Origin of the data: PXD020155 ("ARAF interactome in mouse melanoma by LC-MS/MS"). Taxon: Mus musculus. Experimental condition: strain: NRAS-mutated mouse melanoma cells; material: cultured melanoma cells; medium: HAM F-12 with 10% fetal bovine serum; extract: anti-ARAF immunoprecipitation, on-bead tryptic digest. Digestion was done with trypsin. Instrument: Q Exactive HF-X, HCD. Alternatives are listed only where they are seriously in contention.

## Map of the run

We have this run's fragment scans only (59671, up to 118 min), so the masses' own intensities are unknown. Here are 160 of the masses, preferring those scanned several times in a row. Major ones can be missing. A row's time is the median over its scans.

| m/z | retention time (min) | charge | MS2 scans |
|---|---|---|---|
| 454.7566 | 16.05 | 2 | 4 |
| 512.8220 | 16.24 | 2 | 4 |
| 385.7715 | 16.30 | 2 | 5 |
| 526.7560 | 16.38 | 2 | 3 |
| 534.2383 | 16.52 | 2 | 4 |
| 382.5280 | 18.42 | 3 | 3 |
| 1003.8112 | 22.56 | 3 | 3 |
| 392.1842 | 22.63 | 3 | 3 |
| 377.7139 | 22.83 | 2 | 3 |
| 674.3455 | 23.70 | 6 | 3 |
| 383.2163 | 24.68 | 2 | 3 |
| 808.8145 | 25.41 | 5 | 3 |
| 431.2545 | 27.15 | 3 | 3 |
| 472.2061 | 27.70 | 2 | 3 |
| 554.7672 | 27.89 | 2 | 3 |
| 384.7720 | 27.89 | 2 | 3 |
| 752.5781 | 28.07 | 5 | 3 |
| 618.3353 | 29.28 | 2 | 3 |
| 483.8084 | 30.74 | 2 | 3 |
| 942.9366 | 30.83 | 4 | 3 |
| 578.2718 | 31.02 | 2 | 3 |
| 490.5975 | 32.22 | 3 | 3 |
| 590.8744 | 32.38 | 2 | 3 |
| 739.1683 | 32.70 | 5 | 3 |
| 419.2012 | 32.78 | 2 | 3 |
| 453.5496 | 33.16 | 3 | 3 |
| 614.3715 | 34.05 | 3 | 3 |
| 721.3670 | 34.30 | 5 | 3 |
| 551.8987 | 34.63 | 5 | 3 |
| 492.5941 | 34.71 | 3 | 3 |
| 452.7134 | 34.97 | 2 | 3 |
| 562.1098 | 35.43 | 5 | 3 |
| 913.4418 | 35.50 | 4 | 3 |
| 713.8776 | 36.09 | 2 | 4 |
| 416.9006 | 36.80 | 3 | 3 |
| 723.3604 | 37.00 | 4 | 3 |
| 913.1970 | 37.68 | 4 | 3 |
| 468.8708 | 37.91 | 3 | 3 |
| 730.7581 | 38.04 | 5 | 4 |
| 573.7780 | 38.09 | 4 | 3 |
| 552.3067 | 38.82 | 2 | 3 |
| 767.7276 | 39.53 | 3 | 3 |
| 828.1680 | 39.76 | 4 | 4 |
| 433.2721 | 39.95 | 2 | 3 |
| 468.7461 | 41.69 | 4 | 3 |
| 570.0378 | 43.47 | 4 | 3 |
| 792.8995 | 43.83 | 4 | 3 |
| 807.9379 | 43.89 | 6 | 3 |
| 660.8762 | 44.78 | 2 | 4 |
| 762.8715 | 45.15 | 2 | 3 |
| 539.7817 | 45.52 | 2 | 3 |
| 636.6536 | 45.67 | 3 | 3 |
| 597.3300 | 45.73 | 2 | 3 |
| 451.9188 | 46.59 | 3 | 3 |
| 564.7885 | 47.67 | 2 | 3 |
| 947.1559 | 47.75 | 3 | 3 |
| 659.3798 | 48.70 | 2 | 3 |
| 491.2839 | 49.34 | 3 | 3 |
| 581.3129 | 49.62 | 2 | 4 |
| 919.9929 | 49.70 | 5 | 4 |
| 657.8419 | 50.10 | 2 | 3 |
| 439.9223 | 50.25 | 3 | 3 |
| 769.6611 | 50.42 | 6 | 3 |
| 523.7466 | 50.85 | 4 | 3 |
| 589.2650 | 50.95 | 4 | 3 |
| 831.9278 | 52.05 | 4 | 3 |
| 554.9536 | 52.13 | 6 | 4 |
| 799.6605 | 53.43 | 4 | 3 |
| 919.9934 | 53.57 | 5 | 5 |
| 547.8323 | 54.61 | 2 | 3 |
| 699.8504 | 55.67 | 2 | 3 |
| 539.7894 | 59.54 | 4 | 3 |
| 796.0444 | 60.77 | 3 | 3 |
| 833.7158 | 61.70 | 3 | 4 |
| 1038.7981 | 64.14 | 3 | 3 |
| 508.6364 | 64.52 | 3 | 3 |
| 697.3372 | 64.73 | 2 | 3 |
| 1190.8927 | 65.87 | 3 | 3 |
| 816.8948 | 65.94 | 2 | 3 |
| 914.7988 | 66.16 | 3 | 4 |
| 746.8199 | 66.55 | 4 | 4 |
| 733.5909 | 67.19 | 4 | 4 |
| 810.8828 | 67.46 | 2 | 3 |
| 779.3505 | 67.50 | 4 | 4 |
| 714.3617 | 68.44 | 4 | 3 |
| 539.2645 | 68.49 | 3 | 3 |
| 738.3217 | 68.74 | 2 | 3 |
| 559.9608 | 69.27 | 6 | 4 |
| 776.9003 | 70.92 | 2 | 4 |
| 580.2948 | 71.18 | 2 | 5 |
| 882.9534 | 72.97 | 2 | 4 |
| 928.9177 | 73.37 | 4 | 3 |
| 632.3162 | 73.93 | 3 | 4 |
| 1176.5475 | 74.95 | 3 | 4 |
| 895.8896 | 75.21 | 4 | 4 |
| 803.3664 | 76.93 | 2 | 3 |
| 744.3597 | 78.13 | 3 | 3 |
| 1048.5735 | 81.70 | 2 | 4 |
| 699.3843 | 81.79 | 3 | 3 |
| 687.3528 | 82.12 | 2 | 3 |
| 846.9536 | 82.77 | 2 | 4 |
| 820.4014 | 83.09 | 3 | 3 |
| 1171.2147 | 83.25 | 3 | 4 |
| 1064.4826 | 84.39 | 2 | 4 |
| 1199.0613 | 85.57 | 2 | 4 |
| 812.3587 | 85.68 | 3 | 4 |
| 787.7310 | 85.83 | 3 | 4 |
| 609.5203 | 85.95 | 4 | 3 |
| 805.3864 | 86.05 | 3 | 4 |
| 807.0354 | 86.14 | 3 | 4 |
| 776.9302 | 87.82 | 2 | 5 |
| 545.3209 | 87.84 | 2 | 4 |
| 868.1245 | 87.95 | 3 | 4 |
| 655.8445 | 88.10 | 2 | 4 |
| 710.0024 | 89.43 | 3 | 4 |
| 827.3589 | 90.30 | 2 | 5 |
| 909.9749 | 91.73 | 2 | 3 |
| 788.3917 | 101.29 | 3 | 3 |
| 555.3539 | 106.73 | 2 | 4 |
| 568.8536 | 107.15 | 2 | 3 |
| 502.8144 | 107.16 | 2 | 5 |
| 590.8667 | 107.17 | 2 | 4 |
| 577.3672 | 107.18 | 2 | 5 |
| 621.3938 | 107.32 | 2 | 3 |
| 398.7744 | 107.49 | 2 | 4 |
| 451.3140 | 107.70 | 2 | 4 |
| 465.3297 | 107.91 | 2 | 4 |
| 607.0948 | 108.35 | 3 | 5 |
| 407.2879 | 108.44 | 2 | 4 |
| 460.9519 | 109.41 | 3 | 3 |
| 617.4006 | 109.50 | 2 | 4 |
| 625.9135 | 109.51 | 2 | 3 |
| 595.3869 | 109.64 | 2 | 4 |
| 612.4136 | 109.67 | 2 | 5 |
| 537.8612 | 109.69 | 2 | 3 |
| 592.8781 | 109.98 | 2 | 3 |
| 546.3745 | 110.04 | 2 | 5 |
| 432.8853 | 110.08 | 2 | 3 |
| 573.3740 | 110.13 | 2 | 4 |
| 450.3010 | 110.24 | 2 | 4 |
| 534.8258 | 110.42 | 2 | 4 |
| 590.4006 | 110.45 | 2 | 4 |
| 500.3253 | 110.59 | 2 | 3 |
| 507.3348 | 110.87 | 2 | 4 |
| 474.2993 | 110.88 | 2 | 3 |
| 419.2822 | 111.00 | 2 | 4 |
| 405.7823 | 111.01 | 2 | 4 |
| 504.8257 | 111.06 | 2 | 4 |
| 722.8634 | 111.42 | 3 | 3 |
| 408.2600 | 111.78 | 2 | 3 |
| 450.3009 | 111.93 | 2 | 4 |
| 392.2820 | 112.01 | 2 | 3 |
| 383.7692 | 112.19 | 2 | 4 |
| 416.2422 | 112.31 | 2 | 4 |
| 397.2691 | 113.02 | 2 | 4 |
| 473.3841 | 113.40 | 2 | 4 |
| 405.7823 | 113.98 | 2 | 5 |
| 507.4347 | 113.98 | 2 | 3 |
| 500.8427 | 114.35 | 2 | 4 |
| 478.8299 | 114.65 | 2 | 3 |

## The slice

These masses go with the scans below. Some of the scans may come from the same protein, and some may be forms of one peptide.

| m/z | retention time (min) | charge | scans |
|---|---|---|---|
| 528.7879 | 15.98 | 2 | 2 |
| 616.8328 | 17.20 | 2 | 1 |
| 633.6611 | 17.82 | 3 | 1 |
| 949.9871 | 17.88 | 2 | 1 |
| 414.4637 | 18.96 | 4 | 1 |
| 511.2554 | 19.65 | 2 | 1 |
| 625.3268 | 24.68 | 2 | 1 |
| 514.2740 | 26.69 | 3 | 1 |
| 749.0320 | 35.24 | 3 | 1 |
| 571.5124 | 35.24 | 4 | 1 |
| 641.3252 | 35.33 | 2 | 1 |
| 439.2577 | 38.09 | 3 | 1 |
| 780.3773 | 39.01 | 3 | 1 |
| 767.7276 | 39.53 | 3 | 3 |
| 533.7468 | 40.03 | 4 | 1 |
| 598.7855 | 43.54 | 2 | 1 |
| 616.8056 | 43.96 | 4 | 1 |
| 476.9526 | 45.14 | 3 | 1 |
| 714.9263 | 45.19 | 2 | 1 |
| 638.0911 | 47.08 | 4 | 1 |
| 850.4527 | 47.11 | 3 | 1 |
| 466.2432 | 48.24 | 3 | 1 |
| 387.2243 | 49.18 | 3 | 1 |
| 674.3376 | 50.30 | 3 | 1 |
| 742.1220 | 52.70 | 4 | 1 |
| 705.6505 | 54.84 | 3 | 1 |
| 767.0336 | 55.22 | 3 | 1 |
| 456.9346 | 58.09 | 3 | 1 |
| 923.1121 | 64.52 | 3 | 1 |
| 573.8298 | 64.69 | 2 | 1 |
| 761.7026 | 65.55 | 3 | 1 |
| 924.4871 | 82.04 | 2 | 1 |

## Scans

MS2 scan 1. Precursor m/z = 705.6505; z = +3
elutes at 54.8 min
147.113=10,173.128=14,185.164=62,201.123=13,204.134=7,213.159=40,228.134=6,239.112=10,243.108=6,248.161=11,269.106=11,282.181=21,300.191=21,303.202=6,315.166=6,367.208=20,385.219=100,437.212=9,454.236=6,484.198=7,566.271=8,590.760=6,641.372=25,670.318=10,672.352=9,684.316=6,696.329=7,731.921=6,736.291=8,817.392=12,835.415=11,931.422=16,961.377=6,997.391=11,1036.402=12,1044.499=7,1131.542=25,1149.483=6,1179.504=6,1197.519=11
Interpreted peaks: b8 (1036.402), y8 (835.415), y1 (147.113), y2 (204.134), y3 (303.202), b9 (1149.483), p-64^3+ (684.316)
Top hit: [Gln->pyro-Glu]-QFRTEM[Oxidation]EDLMSSKDDVGK
Confidence in the match: 0.90

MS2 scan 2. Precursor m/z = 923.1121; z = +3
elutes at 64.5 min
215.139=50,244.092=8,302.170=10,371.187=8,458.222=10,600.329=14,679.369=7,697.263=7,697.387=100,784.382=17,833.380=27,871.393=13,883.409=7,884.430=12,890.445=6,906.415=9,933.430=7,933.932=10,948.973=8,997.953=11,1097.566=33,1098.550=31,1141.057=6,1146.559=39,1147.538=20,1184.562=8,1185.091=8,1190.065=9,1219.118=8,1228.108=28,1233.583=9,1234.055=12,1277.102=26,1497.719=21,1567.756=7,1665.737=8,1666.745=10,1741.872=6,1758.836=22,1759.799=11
Interpreted peaks: y7 (697.387), b2 (215.139), y22^2+ (1146.559), y22-98^2+ (1097.566), y25-98^2+ (1228.108), y16^2+ (833.380), y25^2+ (1277.102), y16-98^2+ (784.382), y6 (600.329), b9-18 (884.430), y19^2+ (997.953), y18^2+ 13C (933.932), b3 (302.170), b5-18 (458.222), y16 13C (1666.745), y24^2+ (1233.583), y23^2+ (1190.065), y19-98^2+ (948.973), y16 (1665.737), b4-18 (371.187), y18^2+ (933.430), y16-98 (1567.756), y7-18 (679.369), y23-98^2+ (1141.057), p-98^3+ (890.445)
Top hit: TISSSPSIESLPGGREFTGS[Phospho]PPPSATK
Confidence in the match: 0.65
Runners-up: TISSSPSIESLPGGREFT[Phospho]GSPPPSATK [0.20]

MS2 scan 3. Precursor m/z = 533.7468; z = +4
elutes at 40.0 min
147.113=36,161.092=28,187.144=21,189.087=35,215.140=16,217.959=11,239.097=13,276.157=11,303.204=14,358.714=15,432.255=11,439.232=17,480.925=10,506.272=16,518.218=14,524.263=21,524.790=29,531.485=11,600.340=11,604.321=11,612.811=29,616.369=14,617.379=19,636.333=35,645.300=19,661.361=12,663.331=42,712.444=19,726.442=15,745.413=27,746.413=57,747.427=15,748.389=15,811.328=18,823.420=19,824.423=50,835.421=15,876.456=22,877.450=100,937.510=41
Relative to scan 1, the neutral mass is about 17.03 Da heavier. The peaks in common include that scan's y1, y3 and y8.
Interpreted peaks: y1 (147.113), b5-17 (645.300), y8 (835.421), y7 (748.389), b8-18^2+ (518.218), y3 (303.204), y6 (661.361)
Top hit: QFRTEM[Oxidation]EDLMSSKDDVGK
Confidence in the match: 0.55
Runners-up: QFRTEMEDLM[Oxidation]SSKDDVGK [0.30]

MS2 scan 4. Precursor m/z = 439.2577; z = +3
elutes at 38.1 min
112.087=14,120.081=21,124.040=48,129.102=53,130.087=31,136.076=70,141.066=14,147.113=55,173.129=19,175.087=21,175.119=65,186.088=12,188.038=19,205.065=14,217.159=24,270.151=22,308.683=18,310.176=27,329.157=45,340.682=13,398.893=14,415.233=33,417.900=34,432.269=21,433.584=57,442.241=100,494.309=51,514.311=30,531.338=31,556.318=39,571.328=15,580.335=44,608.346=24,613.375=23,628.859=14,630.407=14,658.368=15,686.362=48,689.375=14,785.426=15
Interpreted peaks: b4 (442.241), y1 (175.119), p-17^3+ (433.584), y8^2+ (494.309), b6 (686.362), b3 (329.157), y10^2+ (580.335), y4 (531.338), y4-17 (514.311), y5-17 (613.375), b5^2+ (270.151), imm. F (120.081), y3 (432.269), a6 (658.368), b7 (785.426), b10^2+ (571.328), y5 (630.407), imm. R-17 (112.087)
Top hit: RGDLPFVVTRR
Confidence in the match: 0.99

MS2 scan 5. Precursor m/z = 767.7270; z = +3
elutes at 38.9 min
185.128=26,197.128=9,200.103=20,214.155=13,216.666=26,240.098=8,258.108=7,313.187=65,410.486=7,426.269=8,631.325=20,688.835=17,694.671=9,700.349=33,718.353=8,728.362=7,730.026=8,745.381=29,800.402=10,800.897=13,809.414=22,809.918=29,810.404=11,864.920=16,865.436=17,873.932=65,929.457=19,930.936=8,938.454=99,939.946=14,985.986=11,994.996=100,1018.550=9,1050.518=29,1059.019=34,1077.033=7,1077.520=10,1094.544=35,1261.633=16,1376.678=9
Interpreted peaks: y17^2+ (994.996), y16^2+ (938.454), y15^2+ (873.932), b3 (313.187), y19^2+ (1094.544), y18^2+ (1059.019), y13^2+ (745.381), y14^2+ 13C (809.918), y18-17^2+ (1050.518), b2 (185.128), y14^2+ (809.414), AQ internal (200.103), y11^2+ (631.325), y16-18^2+ (929.457), y12^2+ (688.835), y15-18^2+ (864.920), y11 (1261.633), y14-17^2+ (800.897), y17-18^2+ (985.986), y14-18^2+ (800.402), y12 (1376.678), y9 (1018.550), b4 (426.269), y19^3+ (730.026), EQ-18 internal (240.098), EQ internal (258.108)
Top hit: IAQLEEQLDNETKERQAASK
Confidence in the match: 0.99

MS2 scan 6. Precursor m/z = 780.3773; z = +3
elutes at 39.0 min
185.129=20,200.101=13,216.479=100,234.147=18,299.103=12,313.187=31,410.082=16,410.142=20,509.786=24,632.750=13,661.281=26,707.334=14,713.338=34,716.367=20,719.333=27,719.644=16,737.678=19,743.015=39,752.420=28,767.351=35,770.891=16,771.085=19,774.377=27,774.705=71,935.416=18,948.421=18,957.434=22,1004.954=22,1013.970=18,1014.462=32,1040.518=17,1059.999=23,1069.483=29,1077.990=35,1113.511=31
Interpreted peaks: p-17^3+ (774.705), y18^2+ (1077.990), b13-17^2+ (767.351), y19^2+ (1113.511), b3 (313.187), y18-17^2+ (1069.483), p-18^3+ (774.377), y9^2+ (509.786), y16^2+ (957.434), y17-18^2+ (1004.954), b2 (185.129), y16-18^2+ (948.421), y17^2+ (1013.970), y2 (234.147), b9 (1040.518), AQ internal (200.101)
Top hit: IAQLEEQLDNETKERQAASK, carrying a calcium ion in place of two protons (+37.947 Da) at an undetermined site
Confidence in the match: 0.40
Runners-up: anything else [0.60]

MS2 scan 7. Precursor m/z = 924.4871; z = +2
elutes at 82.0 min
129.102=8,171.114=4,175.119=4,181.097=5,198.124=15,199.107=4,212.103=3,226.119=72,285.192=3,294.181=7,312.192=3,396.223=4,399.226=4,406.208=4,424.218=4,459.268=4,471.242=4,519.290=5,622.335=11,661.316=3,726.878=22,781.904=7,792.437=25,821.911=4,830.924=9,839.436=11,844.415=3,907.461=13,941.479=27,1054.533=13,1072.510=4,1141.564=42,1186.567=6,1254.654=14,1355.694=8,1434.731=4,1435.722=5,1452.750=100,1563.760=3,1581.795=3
Interpreted peaks: y13 (1452.750), PQ internal (226.119), y10 (1141.564), y7 (792.437), y13^2+ (726.878), PQ-28 internal (198.124), y11 (1254.654), y9 (1054.533), y8 (907.461), y15^2+ (839.436), y5 (622.335), y15-17^2+ (830.924), y12 (1355.694), y14-18^2+ (781.904), PTI-18 internal (294.181), PT-18 internal (181.097), y13-17 (1435.722), y4 (459.268), y13-18 (1434.731), y1 (175.119), PT internal (199.107), b4 (396.223), b2 (171.114), PQPT internal (424.218), PTIS internal (399.226), PTI internal (312.192), PTISFD internal (661.316)
Top hit: GLPQPTISFDGIYANVR
Confidence in the match: 0.99

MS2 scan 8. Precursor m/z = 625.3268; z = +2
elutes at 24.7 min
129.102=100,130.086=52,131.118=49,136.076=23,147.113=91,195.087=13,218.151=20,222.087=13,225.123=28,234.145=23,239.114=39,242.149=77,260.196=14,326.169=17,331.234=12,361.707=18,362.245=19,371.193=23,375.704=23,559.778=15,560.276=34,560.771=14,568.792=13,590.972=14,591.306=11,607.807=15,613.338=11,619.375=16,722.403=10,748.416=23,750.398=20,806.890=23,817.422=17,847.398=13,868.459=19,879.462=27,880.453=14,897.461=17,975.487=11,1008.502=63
Interpreted peaks: y1-18 (129.102), y1 (147.113), b2 (242.149), y9 (1008.502), y1-17 (130.086), y10-17^2+ (560.276), b2-17 (225.123), y8 (879.462), b3 (371.193), y2 (234.145), y7 (748.416), y3 (362.245), y6 (619.375), y10-18^2+ (559.778), y10^2+ (568.792)
Top hit: LQEMESAVKSK
Confidence in the match: 0.99

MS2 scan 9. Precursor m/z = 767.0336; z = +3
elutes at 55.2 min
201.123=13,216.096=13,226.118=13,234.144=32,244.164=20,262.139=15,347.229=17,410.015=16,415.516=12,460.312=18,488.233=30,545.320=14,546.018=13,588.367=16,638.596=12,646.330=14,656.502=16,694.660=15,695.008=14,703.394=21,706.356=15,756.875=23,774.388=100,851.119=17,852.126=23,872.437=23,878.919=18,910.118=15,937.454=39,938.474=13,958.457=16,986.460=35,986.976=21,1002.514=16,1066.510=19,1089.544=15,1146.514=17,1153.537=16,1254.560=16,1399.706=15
Interpreted peaks: b6 (774.388), y8 (937.454), y2 (234.144), y6 (703.394), y9 (1066.510), y4 (460.312), y3 (347.229), y5 (588.367), y9-64 (1002.514), y10 (1153.537), b8 (958.457), y10-64 (1089.544), FRLQ internal (545.320), b5 (646.330)
Top hit: NDFRLQPSSTSESM[Oxidation]DQLLSK
Confidence in the match: 0.99

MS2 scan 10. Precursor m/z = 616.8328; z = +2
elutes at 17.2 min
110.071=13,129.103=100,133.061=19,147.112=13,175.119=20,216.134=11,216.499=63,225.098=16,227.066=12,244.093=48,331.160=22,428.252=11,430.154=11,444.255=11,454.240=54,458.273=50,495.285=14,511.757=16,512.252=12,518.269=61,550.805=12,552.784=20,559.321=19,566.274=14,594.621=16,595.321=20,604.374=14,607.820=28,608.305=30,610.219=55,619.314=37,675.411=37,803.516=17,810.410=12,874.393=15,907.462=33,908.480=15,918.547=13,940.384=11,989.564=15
Interpreted peaks: y1-18 (129.103), STRL internal (458.273), b2 (244.093), y6 (675.411), p-17^2+ (608.305), p-18^2+ (607.820), y10^2+ (559.321), y7 (803.516), y9 (989.564), y9^2+ (495.285), y5 (604.374), y1 (147.112), y8 (918.547), b2-17 (227.066), y10-17^2+ (550.805), b4 (430.154)
Top hit: DQADKASTRLK
Confidence in the match: 0.99

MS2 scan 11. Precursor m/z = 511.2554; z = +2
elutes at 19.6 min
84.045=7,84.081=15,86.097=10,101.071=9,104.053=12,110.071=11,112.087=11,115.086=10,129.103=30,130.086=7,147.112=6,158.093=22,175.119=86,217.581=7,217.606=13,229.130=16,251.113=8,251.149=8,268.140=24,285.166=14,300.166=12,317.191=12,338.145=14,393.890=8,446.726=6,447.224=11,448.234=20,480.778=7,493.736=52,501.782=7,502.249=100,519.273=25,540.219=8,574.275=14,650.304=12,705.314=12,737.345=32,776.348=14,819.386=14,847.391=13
Interpreted peaks: p-18^2+ (502.249), y1 (175.119), y7 (737.345), y5 (519.273), b2-17 (268.140), y1-17 (158.093), y4 (448.234), y2-17 (229.130), b5 (574.275), b7 (776.348), b2 (285.166), b8 (847.391), y3 (317.191), y3-17 (300.166), y6 (650.304), imm. M (104.053), b6 (705.314), imm. R-17 (112.087), y8^2+ (447.224), a1 (101.071), imm. Q-17 (84.045)
Top hit: QRSMAMAAR
Confidence in the match: 0.99

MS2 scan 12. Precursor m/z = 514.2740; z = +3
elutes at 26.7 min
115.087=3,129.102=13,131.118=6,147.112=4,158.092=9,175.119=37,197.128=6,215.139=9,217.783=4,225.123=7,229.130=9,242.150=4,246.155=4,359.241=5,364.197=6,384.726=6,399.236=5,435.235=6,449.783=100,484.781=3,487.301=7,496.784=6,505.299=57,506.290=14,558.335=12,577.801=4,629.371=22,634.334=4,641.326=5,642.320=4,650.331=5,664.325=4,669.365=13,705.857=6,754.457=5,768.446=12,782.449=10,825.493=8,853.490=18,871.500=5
Interpreted peaks: y1-18 (129.102), b2-17 (225.123), y12-17^2+ (705.857), y11^2+ (650.331), y11-18^2+ (641.326), y1 (147.112), b2 (242.150)
Top hit: LQEMESAVKSKYK
Confidence in the match: 0.55
Runners-up: ELSEALTRNGVSHK [0.15]; anything else [0.30]
Probably co-isolated: ELRAAQLAR (2+), giving y1 (175.119), y2 (246.155), y3 (359.241), b3 (399.236), y4 (487.301), y5 (558.335), y6 (629.371), b6 (669.365), b7 (782.449), b8 (853.490)

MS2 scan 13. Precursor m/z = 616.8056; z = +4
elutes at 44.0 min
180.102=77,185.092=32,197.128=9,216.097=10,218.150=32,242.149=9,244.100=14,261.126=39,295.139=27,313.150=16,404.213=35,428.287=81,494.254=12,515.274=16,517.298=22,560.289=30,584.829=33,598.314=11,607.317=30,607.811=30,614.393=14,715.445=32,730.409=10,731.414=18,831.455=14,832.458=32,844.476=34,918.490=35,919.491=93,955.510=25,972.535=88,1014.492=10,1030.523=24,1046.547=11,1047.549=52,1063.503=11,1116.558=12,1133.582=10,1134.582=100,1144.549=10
Interpreted peaks: y19^2+ (1063.503), b2 (242.149)
Top hit: LQPSSTSESMDQLLSKNREGEK
Confidence in the match: 0.60
Runners-up: anything else [0.40]

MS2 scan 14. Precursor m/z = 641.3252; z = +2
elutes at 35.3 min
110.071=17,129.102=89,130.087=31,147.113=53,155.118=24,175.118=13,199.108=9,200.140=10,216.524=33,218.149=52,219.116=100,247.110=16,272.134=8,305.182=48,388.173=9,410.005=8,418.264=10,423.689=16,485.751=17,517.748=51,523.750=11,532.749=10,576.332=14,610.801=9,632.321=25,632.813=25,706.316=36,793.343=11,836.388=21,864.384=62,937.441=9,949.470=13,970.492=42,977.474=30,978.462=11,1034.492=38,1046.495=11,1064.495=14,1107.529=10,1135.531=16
Interpreted peaks: y1-18 (129.102), b8 (864.384), y1 (147.113), y2 (218.149), y3 (305.182), b6 (706.316), y1-17 (130.087), b9 (977.474), p-17^2+ (632.813), p-18^2+ (632.321), a8 (836.388), b8-18^2+ (423.689), b11 (1135.531), b10 (1064.495), y6 (576.332), a9 (949.470), b7 (793.343), b10-18 (1046.495), b10-18^2+ (523.750), y2-18 (200.140), y11-18 (1107.529), b10^2+ (532.749), y4 (418.264), b7-18^2+ (388.173), b2 (272.134)
Top hit: RDAFTDSALSAK
Confidence in the match: 0.99

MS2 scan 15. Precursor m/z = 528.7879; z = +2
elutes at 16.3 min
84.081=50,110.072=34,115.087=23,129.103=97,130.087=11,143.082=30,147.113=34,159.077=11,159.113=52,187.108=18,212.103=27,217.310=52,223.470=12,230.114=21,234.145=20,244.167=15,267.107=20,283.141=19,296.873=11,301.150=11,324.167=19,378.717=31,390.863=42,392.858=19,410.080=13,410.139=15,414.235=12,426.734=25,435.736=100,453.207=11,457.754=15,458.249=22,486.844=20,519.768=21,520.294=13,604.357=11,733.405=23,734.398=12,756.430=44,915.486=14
Interpreted peaks: y7^2+ (435.736), y1-18 (129.103), a2 (159.113), imm. K-17 (84.081), imm. H (110.072), y1 (147.113), y7-18^2+ (426.734), y6 (733.405), y2 (234.145), b3 (324.167), b2 (187.108), b4 (453.207), y1-17 (130.087), y5 (604.357)
Top hit: SVHELEKSK
Confidence in the match: 0.90
Runners-up: AASAPAKESPK [0.05]

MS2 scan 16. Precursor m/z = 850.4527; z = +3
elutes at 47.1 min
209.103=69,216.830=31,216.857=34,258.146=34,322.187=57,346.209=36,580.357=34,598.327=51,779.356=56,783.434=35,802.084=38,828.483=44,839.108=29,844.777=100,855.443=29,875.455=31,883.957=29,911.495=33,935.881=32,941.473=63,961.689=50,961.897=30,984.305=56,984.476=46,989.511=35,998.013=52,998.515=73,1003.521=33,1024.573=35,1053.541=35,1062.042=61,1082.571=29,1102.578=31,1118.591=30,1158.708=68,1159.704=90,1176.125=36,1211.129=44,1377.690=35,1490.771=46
Interpreted peaks: p-17^3+ (844.777), y17^2+ 13C (998.515), HA internal (209.103), y16^2+ (941.473), y18^2+ (1062.042), y17^2+ (998.013), y10^2+ (598.327), y21^2+ (1211.129), y3 (346.209), y18-17^2+ (1053.541), y17-17^2+ (989.511), b9 (1024.573), b7 (783.434), y2-17 (258.146), b8 (911.495), y15-17^2+ (875.455), b19^2+ (1102.578), y19^2+ (1118.591), y7 (855.443), y9 (1082.571), y15^2+ (883.957)
Top hit: KANLQIDQINTDLNLERSHAQK
Confidence in the match: 0.99

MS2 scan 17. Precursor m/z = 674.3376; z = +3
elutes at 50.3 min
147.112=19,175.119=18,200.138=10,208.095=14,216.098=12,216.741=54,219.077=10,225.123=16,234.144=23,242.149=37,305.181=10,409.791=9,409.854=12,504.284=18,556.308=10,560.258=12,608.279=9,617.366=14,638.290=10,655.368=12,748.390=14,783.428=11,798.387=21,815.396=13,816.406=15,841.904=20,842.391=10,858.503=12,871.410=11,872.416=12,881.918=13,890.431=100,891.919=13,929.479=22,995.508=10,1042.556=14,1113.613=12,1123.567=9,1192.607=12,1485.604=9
Interpreted peaks: y16^2+ (890.431), b2 (242.149), y14^2+ (798.387), y15^2+ (841.904), y1 (175.119), y4 (504.284), b2-17 (225.123), y5 (617.366), y16-17^2+ (881.918), y7 (858.503)
Top hit: LQPSSTSESMDQLLSKNR
Confidence in the match: 0.90

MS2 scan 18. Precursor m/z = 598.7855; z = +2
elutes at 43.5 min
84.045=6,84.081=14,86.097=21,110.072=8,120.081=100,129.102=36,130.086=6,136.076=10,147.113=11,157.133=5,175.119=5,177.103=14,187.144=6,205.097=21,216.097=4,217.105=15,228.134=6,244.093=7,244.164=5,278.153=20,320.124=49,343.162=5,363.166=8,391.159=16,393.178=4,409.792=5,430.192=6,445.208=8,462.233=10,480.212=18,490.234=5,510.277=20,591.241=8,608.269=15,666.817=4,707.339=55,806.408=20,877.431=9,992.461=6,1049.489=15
Interpreted peaks: imm. F (120.081), y6 (707.339), b3 (320.124), y1-18 (129.102), b2 (205.097), y7 (806.408), y2 (278.153), y4 (480.212), b4 (391.159), y10 (1049.489), y5 (608.269), imm. K-17 (84.081), a2 (177.103), y1 (147.113), a5 (462.233), a4 (363.166), y5-17 (591.241), GDA internal (244.093), imm. Q-17 (84.045), y1-17 (130.086), VQ internal (228.134), y9 (992.461), VQSD internal (430.192), GDAV internal (343.162), b5 (490.234), y3 (393.178), QS internal (216.097)
Top hit: FGDAVVQSDMK
Confidence in the match: 0.99

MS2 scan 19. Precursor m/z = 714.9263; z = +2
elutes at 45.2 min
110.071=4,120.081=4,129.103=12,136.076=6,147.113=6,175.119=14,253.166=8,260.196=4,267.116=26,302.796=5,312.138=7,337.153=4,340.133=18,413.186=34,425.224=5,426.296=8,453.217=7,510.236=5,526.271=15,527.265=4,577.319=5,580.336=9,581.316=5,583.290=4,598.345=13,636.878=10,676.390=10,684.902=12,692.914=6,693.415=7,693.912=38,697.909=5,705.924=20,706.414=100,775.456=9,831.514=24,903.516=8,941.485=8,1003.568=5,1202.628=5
Interpreted peaks: p-17^2+ (706.414), y7 (831.514), p-18^2+ (705.924), y1 (175.119), b5 (598.345), y10^2+ (580.336), b3 (426.296), b2-17 (253.166), b6-18 (693.415), y9 (1003.568), b5-17 (581.316), imm. F (120.081)
Top hit: LRRGDLPFVVTR
Confidence in the match: 0.90

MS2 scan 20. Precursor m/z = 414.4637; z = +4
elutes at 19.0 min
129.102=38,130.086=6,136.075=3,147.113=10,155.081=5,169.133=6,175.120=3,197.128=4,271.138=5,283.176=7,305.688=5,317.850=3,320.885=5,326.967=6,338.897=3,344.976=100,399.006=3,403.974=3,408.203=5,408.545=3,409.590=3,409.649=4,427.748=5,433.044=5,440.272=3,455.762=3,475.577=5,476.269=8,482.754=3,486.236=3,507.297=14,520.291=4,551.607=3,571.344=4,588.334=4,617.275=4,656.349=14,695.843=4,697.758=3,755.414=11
Interpreted peaks: y1-18 (129.102), y5 (656.349), y6 (755.414), y1 (147.113), y8^2+ (476.269), y1-17 (130.086), y7^2+ (427.748), b6 (617.275), y8^3+ (317.850), y3 (440.272), b5 (486.236)
Top hit: ADNKGMSPVVSEHRK
Confidence in the match: 0.99

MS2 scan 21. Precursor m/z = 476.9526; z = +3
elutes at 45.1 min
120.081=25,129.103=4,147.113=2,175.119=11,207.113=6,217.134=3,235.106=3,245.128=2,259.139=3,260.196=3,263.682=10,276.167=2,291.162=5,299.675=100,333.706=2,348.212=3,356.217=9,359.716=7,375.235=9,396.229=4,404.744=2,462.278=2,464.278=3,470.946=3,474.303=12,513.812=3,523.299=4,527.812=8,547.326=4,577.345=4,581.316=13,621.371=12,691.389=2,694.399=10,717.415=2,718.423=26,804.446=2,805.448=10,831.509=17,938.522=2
Interpreted peaks: b5^2+ (299.675), y6 (718.423), imm. F (120.081), y7 (831.509), b5-17 (581.316), y4 (474.303), y5 (621.371), y1 (175.119), b6-17 (694.399), y3 (375.235), b6^2+ (356.217), b9^2+ (527.812), y6^2+ (359.716), b5-17^2+ (291.162), b10^2+ (577.345), b7-17^2+ (396.229), y2-17 (259.139), p-18^3+ (470.946), PF-28 internal (217.134), PF internal (245.128), y2 (276.167), b8-17 (938.522), b7^2+ (404.744)
Top hit: LRRGDLPFVVTR
Confidence in the match: 0.99

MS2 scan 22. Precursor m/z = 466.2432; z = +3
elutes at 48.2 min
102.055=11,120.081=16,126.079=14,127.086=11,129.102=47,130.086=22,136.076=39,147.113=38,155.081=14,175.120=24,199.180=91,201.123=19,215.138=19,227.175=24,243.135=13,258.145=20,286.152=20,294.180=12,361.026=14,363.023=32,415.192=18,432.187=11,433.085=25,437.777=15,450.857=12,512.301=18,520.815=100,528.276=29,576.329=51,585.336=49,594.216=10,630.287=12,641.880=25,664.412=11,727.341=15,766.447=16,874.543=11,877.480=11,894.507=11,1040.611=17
Interpreted peaks: y1-18 (129.102), y1 (147.113), b4 (528.276), y1-17 (130.086), b2 (286.152), b3 (415.192), imm. F (120.081), y2 (294.180), imm. E (102.055)
Top hit: REEIM[Oxidation]ESVLFK
Confidence in the match: 0.99

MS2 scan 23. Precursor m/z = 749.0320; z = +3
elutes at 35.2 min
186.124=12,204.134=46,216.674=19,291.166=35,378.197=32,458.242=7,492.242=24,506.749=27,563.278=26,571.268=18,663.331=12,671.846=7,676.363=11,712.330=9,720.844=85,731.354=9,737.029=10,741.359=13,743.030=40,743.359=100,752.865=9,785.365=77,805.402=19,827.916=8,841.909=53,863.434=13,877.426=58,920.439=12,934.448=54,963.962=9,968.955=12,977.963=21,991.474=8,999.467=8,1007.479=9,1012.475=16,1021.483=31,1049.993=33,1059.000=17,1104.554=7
Interpreted peaks: p-17^3+ (743.359), b12^2+ (720.844), b13^2+ (785.365), b15^2+ (877.426), b16^2+ (934.448), b14^2+ (841.909), y2 (204.134), p-18^3+ (743.030), y3 (291.166), b19^2+ (1049.993), y4 (378.197), b18^2+ (1021.483), b8^2+ (506.749), y6 (563.278), y5 (492.242), b17^2+ (977.963), y8 (805.402), b9^2+ (571.268), b6 (741.359), y9 (920.439), y2-18 (186.124), b17-18^2+ (968.955), b11^2+ (663.331), y7 (676.363), b12-17^2+ (712.330), y14^2+ (752.865), y10 (991.474), y11 (1104.554)
Top hit: RQAQQERDELADEIANSSGK
Confidence in the match: 0.99

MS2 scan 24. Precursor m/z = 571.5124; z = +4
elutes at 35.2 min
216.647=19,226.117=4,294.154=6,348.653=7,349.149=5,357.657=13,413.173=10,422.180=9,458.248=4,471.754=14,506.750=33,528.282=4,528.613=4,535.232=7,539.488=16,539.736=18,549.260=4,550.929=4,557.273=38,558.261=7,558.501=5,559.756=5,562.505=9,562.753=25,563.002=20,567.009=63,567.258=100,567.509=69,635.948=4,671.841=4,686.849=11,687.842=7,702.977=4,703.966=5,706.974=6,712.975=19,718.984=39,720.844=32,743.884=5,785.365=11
Interpreted peaks: no assignments
Top hit: not identified

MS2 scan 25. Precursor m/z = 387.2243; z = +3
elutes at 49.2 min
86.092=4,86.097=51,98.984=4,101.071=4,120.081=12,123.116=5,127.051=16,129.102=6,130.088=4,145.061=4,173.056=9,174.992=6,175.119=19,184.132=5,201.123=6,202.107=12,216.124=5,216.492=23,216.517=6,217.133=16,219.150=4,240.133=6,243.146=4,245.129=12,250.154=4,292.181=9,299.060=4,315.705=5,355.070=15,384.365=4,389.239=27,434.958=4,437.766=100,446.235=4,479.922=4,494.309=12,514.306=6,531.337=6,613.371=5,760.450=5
Compared with scan 4, the neutral mass is about 156.10 Da lighter. Recurring here: that scan's y1, y4 and y8^2+. Shifted by that mass: scan 4's b3 to 173.056 (b2 here).
Interpreted peaks: y7^2+ (437.766), imm. L/I (86.097), y6^2+ (389.239), y1 (175.119), PF-28 internal (217.133), y8^2+ (494.309), imm. F (120.081), PF internal (245.129), b2 (173.056), y7^3+ (292.181), VT internal (201.123), y4 (531.337), y4-17 (514.306), y5^2+ (315.705), y6-17 (760.450), y5-17 (613.371), a2 (145.061)
Top hit: GDLPFVVTRR
Confidence in the match: 0.99

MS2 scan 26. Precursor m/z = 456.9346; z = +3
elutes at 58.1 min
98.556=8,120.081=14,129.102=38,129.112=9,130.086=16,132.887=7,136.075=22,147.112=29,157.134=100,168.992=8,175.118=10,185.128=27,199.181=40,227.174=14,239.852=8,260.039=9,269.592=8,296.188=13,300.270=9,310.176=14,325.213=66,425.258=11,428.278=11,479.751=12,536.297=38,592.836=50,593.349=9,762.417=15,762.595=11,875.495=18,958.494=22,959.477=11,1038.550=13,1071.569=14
Interpreted peaks: a2 (157.134), y9^2+ (592.836), LL-28 internal (199.181), y8^2+ (536.297), y1-18 (129.102), y1 (147.112), b2 (185.128), imm. Y (136.075), y7 (958.494), y1-17 (130.086), y2 (310.176), y8 (1071.569), LL internal (227.174), y7^2+ (479.751), imm. R (129.112)
Top hit: ALLLTDRYLYK
Confidence in the match: 0.99

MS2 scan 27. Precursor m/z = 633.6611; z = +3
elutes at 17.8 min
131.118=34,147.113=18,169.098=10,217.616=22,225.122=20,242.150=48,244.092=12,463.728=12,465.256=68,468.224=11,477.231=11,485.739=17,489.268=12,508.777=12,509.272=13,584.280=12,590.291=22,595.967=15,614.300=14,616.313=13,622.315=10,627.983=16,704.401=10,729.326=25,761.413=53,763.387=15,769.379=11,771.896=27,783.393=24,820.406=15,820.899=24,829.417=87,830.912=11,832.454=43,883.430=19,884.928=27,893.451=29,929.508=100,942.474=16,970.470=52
Interpreted peaks: y9 (929.508), y15^2+ (829.417), y9^2+ (465.256), y7 (761.413), b8 (970.470), b2 (242.150), y8 (832.454), y16^2+ (893.451), y16-17^2+ (884.928), y14^2+ (771.896), y15-17^2+ (820.899), b2-17 (225.122), b7 (883.430), y1 (147.113), b8^2+ (485.739), a8 (942.474), p-17^3+ (627.983), y14-17^2+ (763.387), y16^3+ (595.967), y15-18^2+ (820.406), y10^2+ (508.777), QD internal (244.092), y4 (489.268), b8-17^2+ (477.231), y6 (704.401), PA internal (169.098)
Top hit: LQDQRQNSPAGSKENVK
Confidence in the match: 0.99

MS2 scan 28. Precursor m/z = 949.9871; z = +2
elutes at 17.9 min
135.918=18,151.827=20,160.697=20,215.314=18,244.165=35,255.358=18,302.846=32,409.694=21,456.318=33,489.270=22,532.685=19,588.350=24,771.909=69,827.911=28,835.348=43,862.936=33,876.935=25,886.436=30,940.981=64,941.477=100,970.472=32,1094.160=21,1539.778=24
Same neutral mass as scan 27, at another charge and at about the same time. Shared peaks include scan 27's b8, y4 and y14^2+.
Interpreted peaks: p-17^2+ (941.477), y14^2+ (771.909), p-18^2+ (940.981), b8 (970.472), b16^2+ (876.935), b14 (1539.778), y4 (489.270)
Top hit: LQDQRQNSPAGSKENVK
Confidence in the match: 0.90

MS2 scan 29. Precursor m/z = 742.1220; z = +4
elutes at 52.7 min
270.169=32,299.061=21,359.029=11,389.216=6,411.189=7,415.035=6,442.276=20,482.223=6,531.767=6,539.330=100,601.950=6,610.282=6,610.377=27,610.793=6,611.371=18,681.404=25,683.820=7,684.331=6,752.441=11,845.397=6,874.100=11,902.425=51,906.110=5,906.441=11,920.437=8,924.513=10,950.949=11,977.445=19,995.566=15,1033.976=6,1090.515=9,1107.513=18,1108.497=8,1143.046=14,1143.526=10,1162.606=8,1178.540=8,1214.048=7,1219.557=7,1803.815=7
Interpreted peaks: y5 (539.330), b18^2+ (902.425), y5^2+ (270.169), y6 (610.377), y7 (681.404), y4 (442.276), b11 (977.445), b22^2+ (1107.513), b23^2+ (1143.046), b19^2+ (950.949), y8 (752.441), b12 (1090.515), y12 (1162.606), b10 (920.437), b24^2+ (1178.540), b13 (1219.557), b14^2+ (683.820), PPSE internal (411.189), b18 (1803.815), b25^2+ (1214.048), b13^2+ (610.282), PPSEA internal (482.223), b17^2+ (845.397), b18^3+ (601.950), b21-18^2+ (1033.976)
Top hit: VSAGRGSMSSGLEFVSHNPPSEAAAPPVAR
Confidence in the match: 0.90

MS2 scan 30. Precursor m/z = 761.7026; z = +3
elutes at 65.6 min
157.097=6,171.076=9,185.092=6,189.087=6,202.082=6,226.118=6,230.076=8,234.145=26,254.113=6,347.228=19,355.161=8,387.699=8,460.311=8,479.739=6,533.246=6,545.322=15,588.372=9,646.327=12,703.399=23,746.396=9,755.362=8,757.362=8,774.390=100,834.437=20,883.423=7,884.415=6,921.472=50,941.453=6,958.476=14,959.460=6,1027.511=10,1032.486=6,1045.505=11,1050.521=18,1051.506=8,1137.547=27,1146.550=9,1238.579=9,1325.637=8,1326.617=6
Against scan 9, the neutral mass is about 15.99 Da lighter. Recurring here: that scan's b5, b6, b8, y2, y3, y4, y5 and y6. Shifted by that mass: scan 9's y8 to 921.472, y9 to 1050.521, y10 to 1137.547.
Interpreted peaks: b6 (774.390), y8 (921.472), y10 (1137.547), y2 (234.145), y6 (703.399), y7 (834.437), y3 (347.228), y9 (1050.521), FRLQ internal (545.322), b8 (958.476), b5 (646.327), b9 (1045.505), y18^2+ (1027.511), b10 (1146.550), a6 (746.396), y5 (588.372), y11 (1238.579), ST-18 internal (171.076), b6^2+ (387.699), y14^2+ (755.362), y12 (1325.637), b6-17 (757.362), b2 (230.076), y4 (460.311), ST internal (189.087), PS internal (185.092), QP internal (226.118), b4 (533.246), b8-17 (941.453), b8^2+ (479.739), a2 (202.082), PS-28 internal (157.097)
Top hit: NDFRLQPSSTSESMDQLLSK
Confidence in the match: 0.99

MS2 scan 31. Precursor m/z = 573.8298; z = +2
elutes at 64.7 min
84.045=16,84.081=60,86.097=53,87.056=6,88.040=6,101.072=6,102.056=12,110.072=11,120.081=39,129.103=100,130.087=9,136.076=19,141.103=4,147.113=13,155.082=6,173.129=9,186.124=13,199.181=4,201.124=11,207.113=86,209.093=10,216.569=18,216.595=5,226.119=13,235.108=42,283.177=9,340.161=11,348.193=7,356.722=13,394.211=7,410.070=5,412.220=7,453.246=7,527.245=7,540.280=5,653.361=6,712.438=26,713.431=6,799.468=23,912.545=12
Interpreted peaks: y1-18 (129.103), a2 (207.113), imm. K-17 (84.081), imm. L/I (86.097), b2 (235.108), imm. F (120.081), y6 (712.438), y7 (799.468), imm. Q-17 (84.045), y1 (147.113), y6^2+ (356.722), y8 (912.545), LS internal (201.124), PNQ internal (340.161), y1-17 (130.087), LS-28 internal (173.129), b3 (348.193), LSPN internal (412.220), PNQI internal (453.246), imm. N (87.056), imm. Q (101.072)
Top hit: SFLSPNQILK
Confidence in the match: 0.90

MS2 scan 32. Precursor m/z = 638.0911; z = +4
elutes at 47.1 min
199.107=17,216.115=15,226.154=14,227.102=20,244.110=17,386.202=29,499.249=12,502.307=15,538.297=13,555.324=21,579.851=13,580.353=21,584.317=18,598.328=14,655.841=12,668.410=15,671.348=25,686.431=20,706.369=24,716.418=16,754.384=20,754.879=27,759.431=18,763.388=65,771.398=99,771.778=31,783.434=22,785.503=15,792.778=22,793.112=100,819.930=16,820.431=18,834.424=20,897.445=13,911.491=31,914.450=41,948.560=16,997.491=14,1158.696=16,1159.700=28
Same neutral mass as scan 16, at another charge and at about the same time. Recurring here: scan 16's b7, b8 and y10^2+.
Interpreted peaks: y13^2+ (763.388), b8 (911.491), y13-17^2+ (754.879), y12^2+ (706.369), b7 (783.434), b5 (555.324), y13-18^2+ (754.384), y14^2+ 13C (820.431), y14^2+ (819.930), b6 (668.410), y10^2+ (598.328), b5-17 (538.297), y11^2+ (655.841)
Top hit: KANLQIDQINTDLNLERSHAQK
Confidence in the match: 0.90

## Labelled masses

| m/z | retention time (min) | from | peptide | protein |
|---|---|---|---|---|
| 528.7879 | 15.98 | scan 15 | SVHELEKSK | Myh9 |
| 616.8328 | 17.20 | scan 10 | DQADKASTRLK | Myh9 |
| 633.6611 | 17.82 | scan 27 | LQDQRQNSPAGSKENVK | Atxn2 |
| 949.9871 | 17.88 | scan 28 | LQDQRQNSPAGSKENVK | Atxn2 |
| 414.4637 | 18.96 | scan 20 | ADNKGMSPVVSEHRK | Atxn2 |
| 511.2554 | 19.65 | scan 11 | QRSMAMAAR | Myh9 |
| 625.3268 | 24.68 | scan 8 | LQEMESAVKSK | Myh9 |
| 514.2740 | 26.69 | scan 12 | LQEMESAVKSKYK (uncertain) | Myh9, if the peptide is right |
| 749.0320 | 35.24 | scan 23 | RQAQQERDELADEIANSSGK | Myh9 |
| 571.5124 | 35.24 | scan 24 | unknown | - |
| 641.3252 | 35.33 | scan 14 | RDAFTDSALSAK | Atxn2 |
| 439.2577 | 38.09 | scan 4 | RGDLPFVVTRR | Myh9 |
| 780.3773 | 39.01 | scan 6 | IAQLEEQLDNETKERQAASK with a calcium ion in place of two protons (+37.947 Da); the site is not settled (only a guess) | Myh9, if the peptide is right |
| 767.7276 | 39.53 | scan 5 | IAQLEEQLDNETKERQAASK | Myh9 |
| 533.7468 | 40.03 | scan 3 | QFRTEM[Oxidation]EDLMSSKDDVGK (site uncertain) | Myh9 |
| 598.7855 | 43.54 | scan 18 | FGDAVVQSDMK | Hspa1a (or a close relative) |
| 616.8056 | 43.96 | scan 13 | LQPSSTSESMDQLLSKNREGEK (uncertain) | Atxn2, if the peptide is right |
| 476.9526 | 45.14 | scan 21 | LRRGDLPFVVTR | Myh9 |
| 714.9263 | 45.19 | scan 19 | LRRGDLPFVVTR | Myh9 |
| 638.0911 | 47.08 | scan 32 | KANLQIDQINTDLNLERSHAQK | Myh9 |
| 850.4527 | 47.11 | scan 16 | KANLQIDQINTDLNLERSHAQK | Myh9 |
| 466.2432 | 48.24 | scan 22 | REEIM[Oxidation]ESVLFK | Atxn2 |
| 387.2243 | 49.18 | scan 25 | GDLPFVVTRR | Myh9 |
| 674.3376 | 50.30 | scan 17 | LQPSSTSESMDQLLSKNR | Atxn2 |
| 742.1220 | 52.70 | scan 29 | VSAGRGSMSSGLEFVSHNPPSEAAAPPVAR | Atxn2 |
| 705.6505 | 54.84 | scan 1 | [Gln->pyro-Glu]-QFRTEM[Oxidation]EDLMSSKDDVGK | Myh9 |
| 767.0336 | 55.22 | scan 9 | NDFRLQPSSTSESM[Oxidation]DQLLSK | Atxn2 |
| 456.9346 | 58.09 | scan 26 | ALLLTDRYLYK | Myo1g |
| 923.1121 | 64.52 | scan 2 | TISSSPSIESLPGGREFTGS[Phospho]PPPSATK (site uncertain) | Tbc1d5 |
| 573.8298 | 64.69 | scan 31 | SFLSPNQILK | Atp5po |
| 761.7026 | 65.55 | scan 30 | NDFRLQPSSTSESMDQLLSK | Atxn2 |
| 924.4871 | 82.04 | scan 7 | GLPQPTISFDGIYANVR | Atxn2 |

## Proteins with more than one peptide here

- Scans 1, 3, 4, 5, 8, 10, 11, 15, 16, 19, 21, 23, 25 and 32: 11 peptides of Myosin-9 (Myh9, Q8VDD5). These scans cover residues 1501-1527, 1604-1612, 1697-1716, 1754-1775, 1794-1804, 1816-1835, 1863-1873 and 1921-1933 of its 1960 residues. Scans 6 and 12 may belong here too.
- Scans 7, 9, 14, 17, 20, 22, 27, 28, 29 and 30: 8 peptides of Ataxin-2 (Atxn2, O70305). These scans cover residues 221-237, 291-301, 320-331, 605-634, 720-736, 747-761 and 771-792 of its 1285 residues. Scan 13 may belong here too.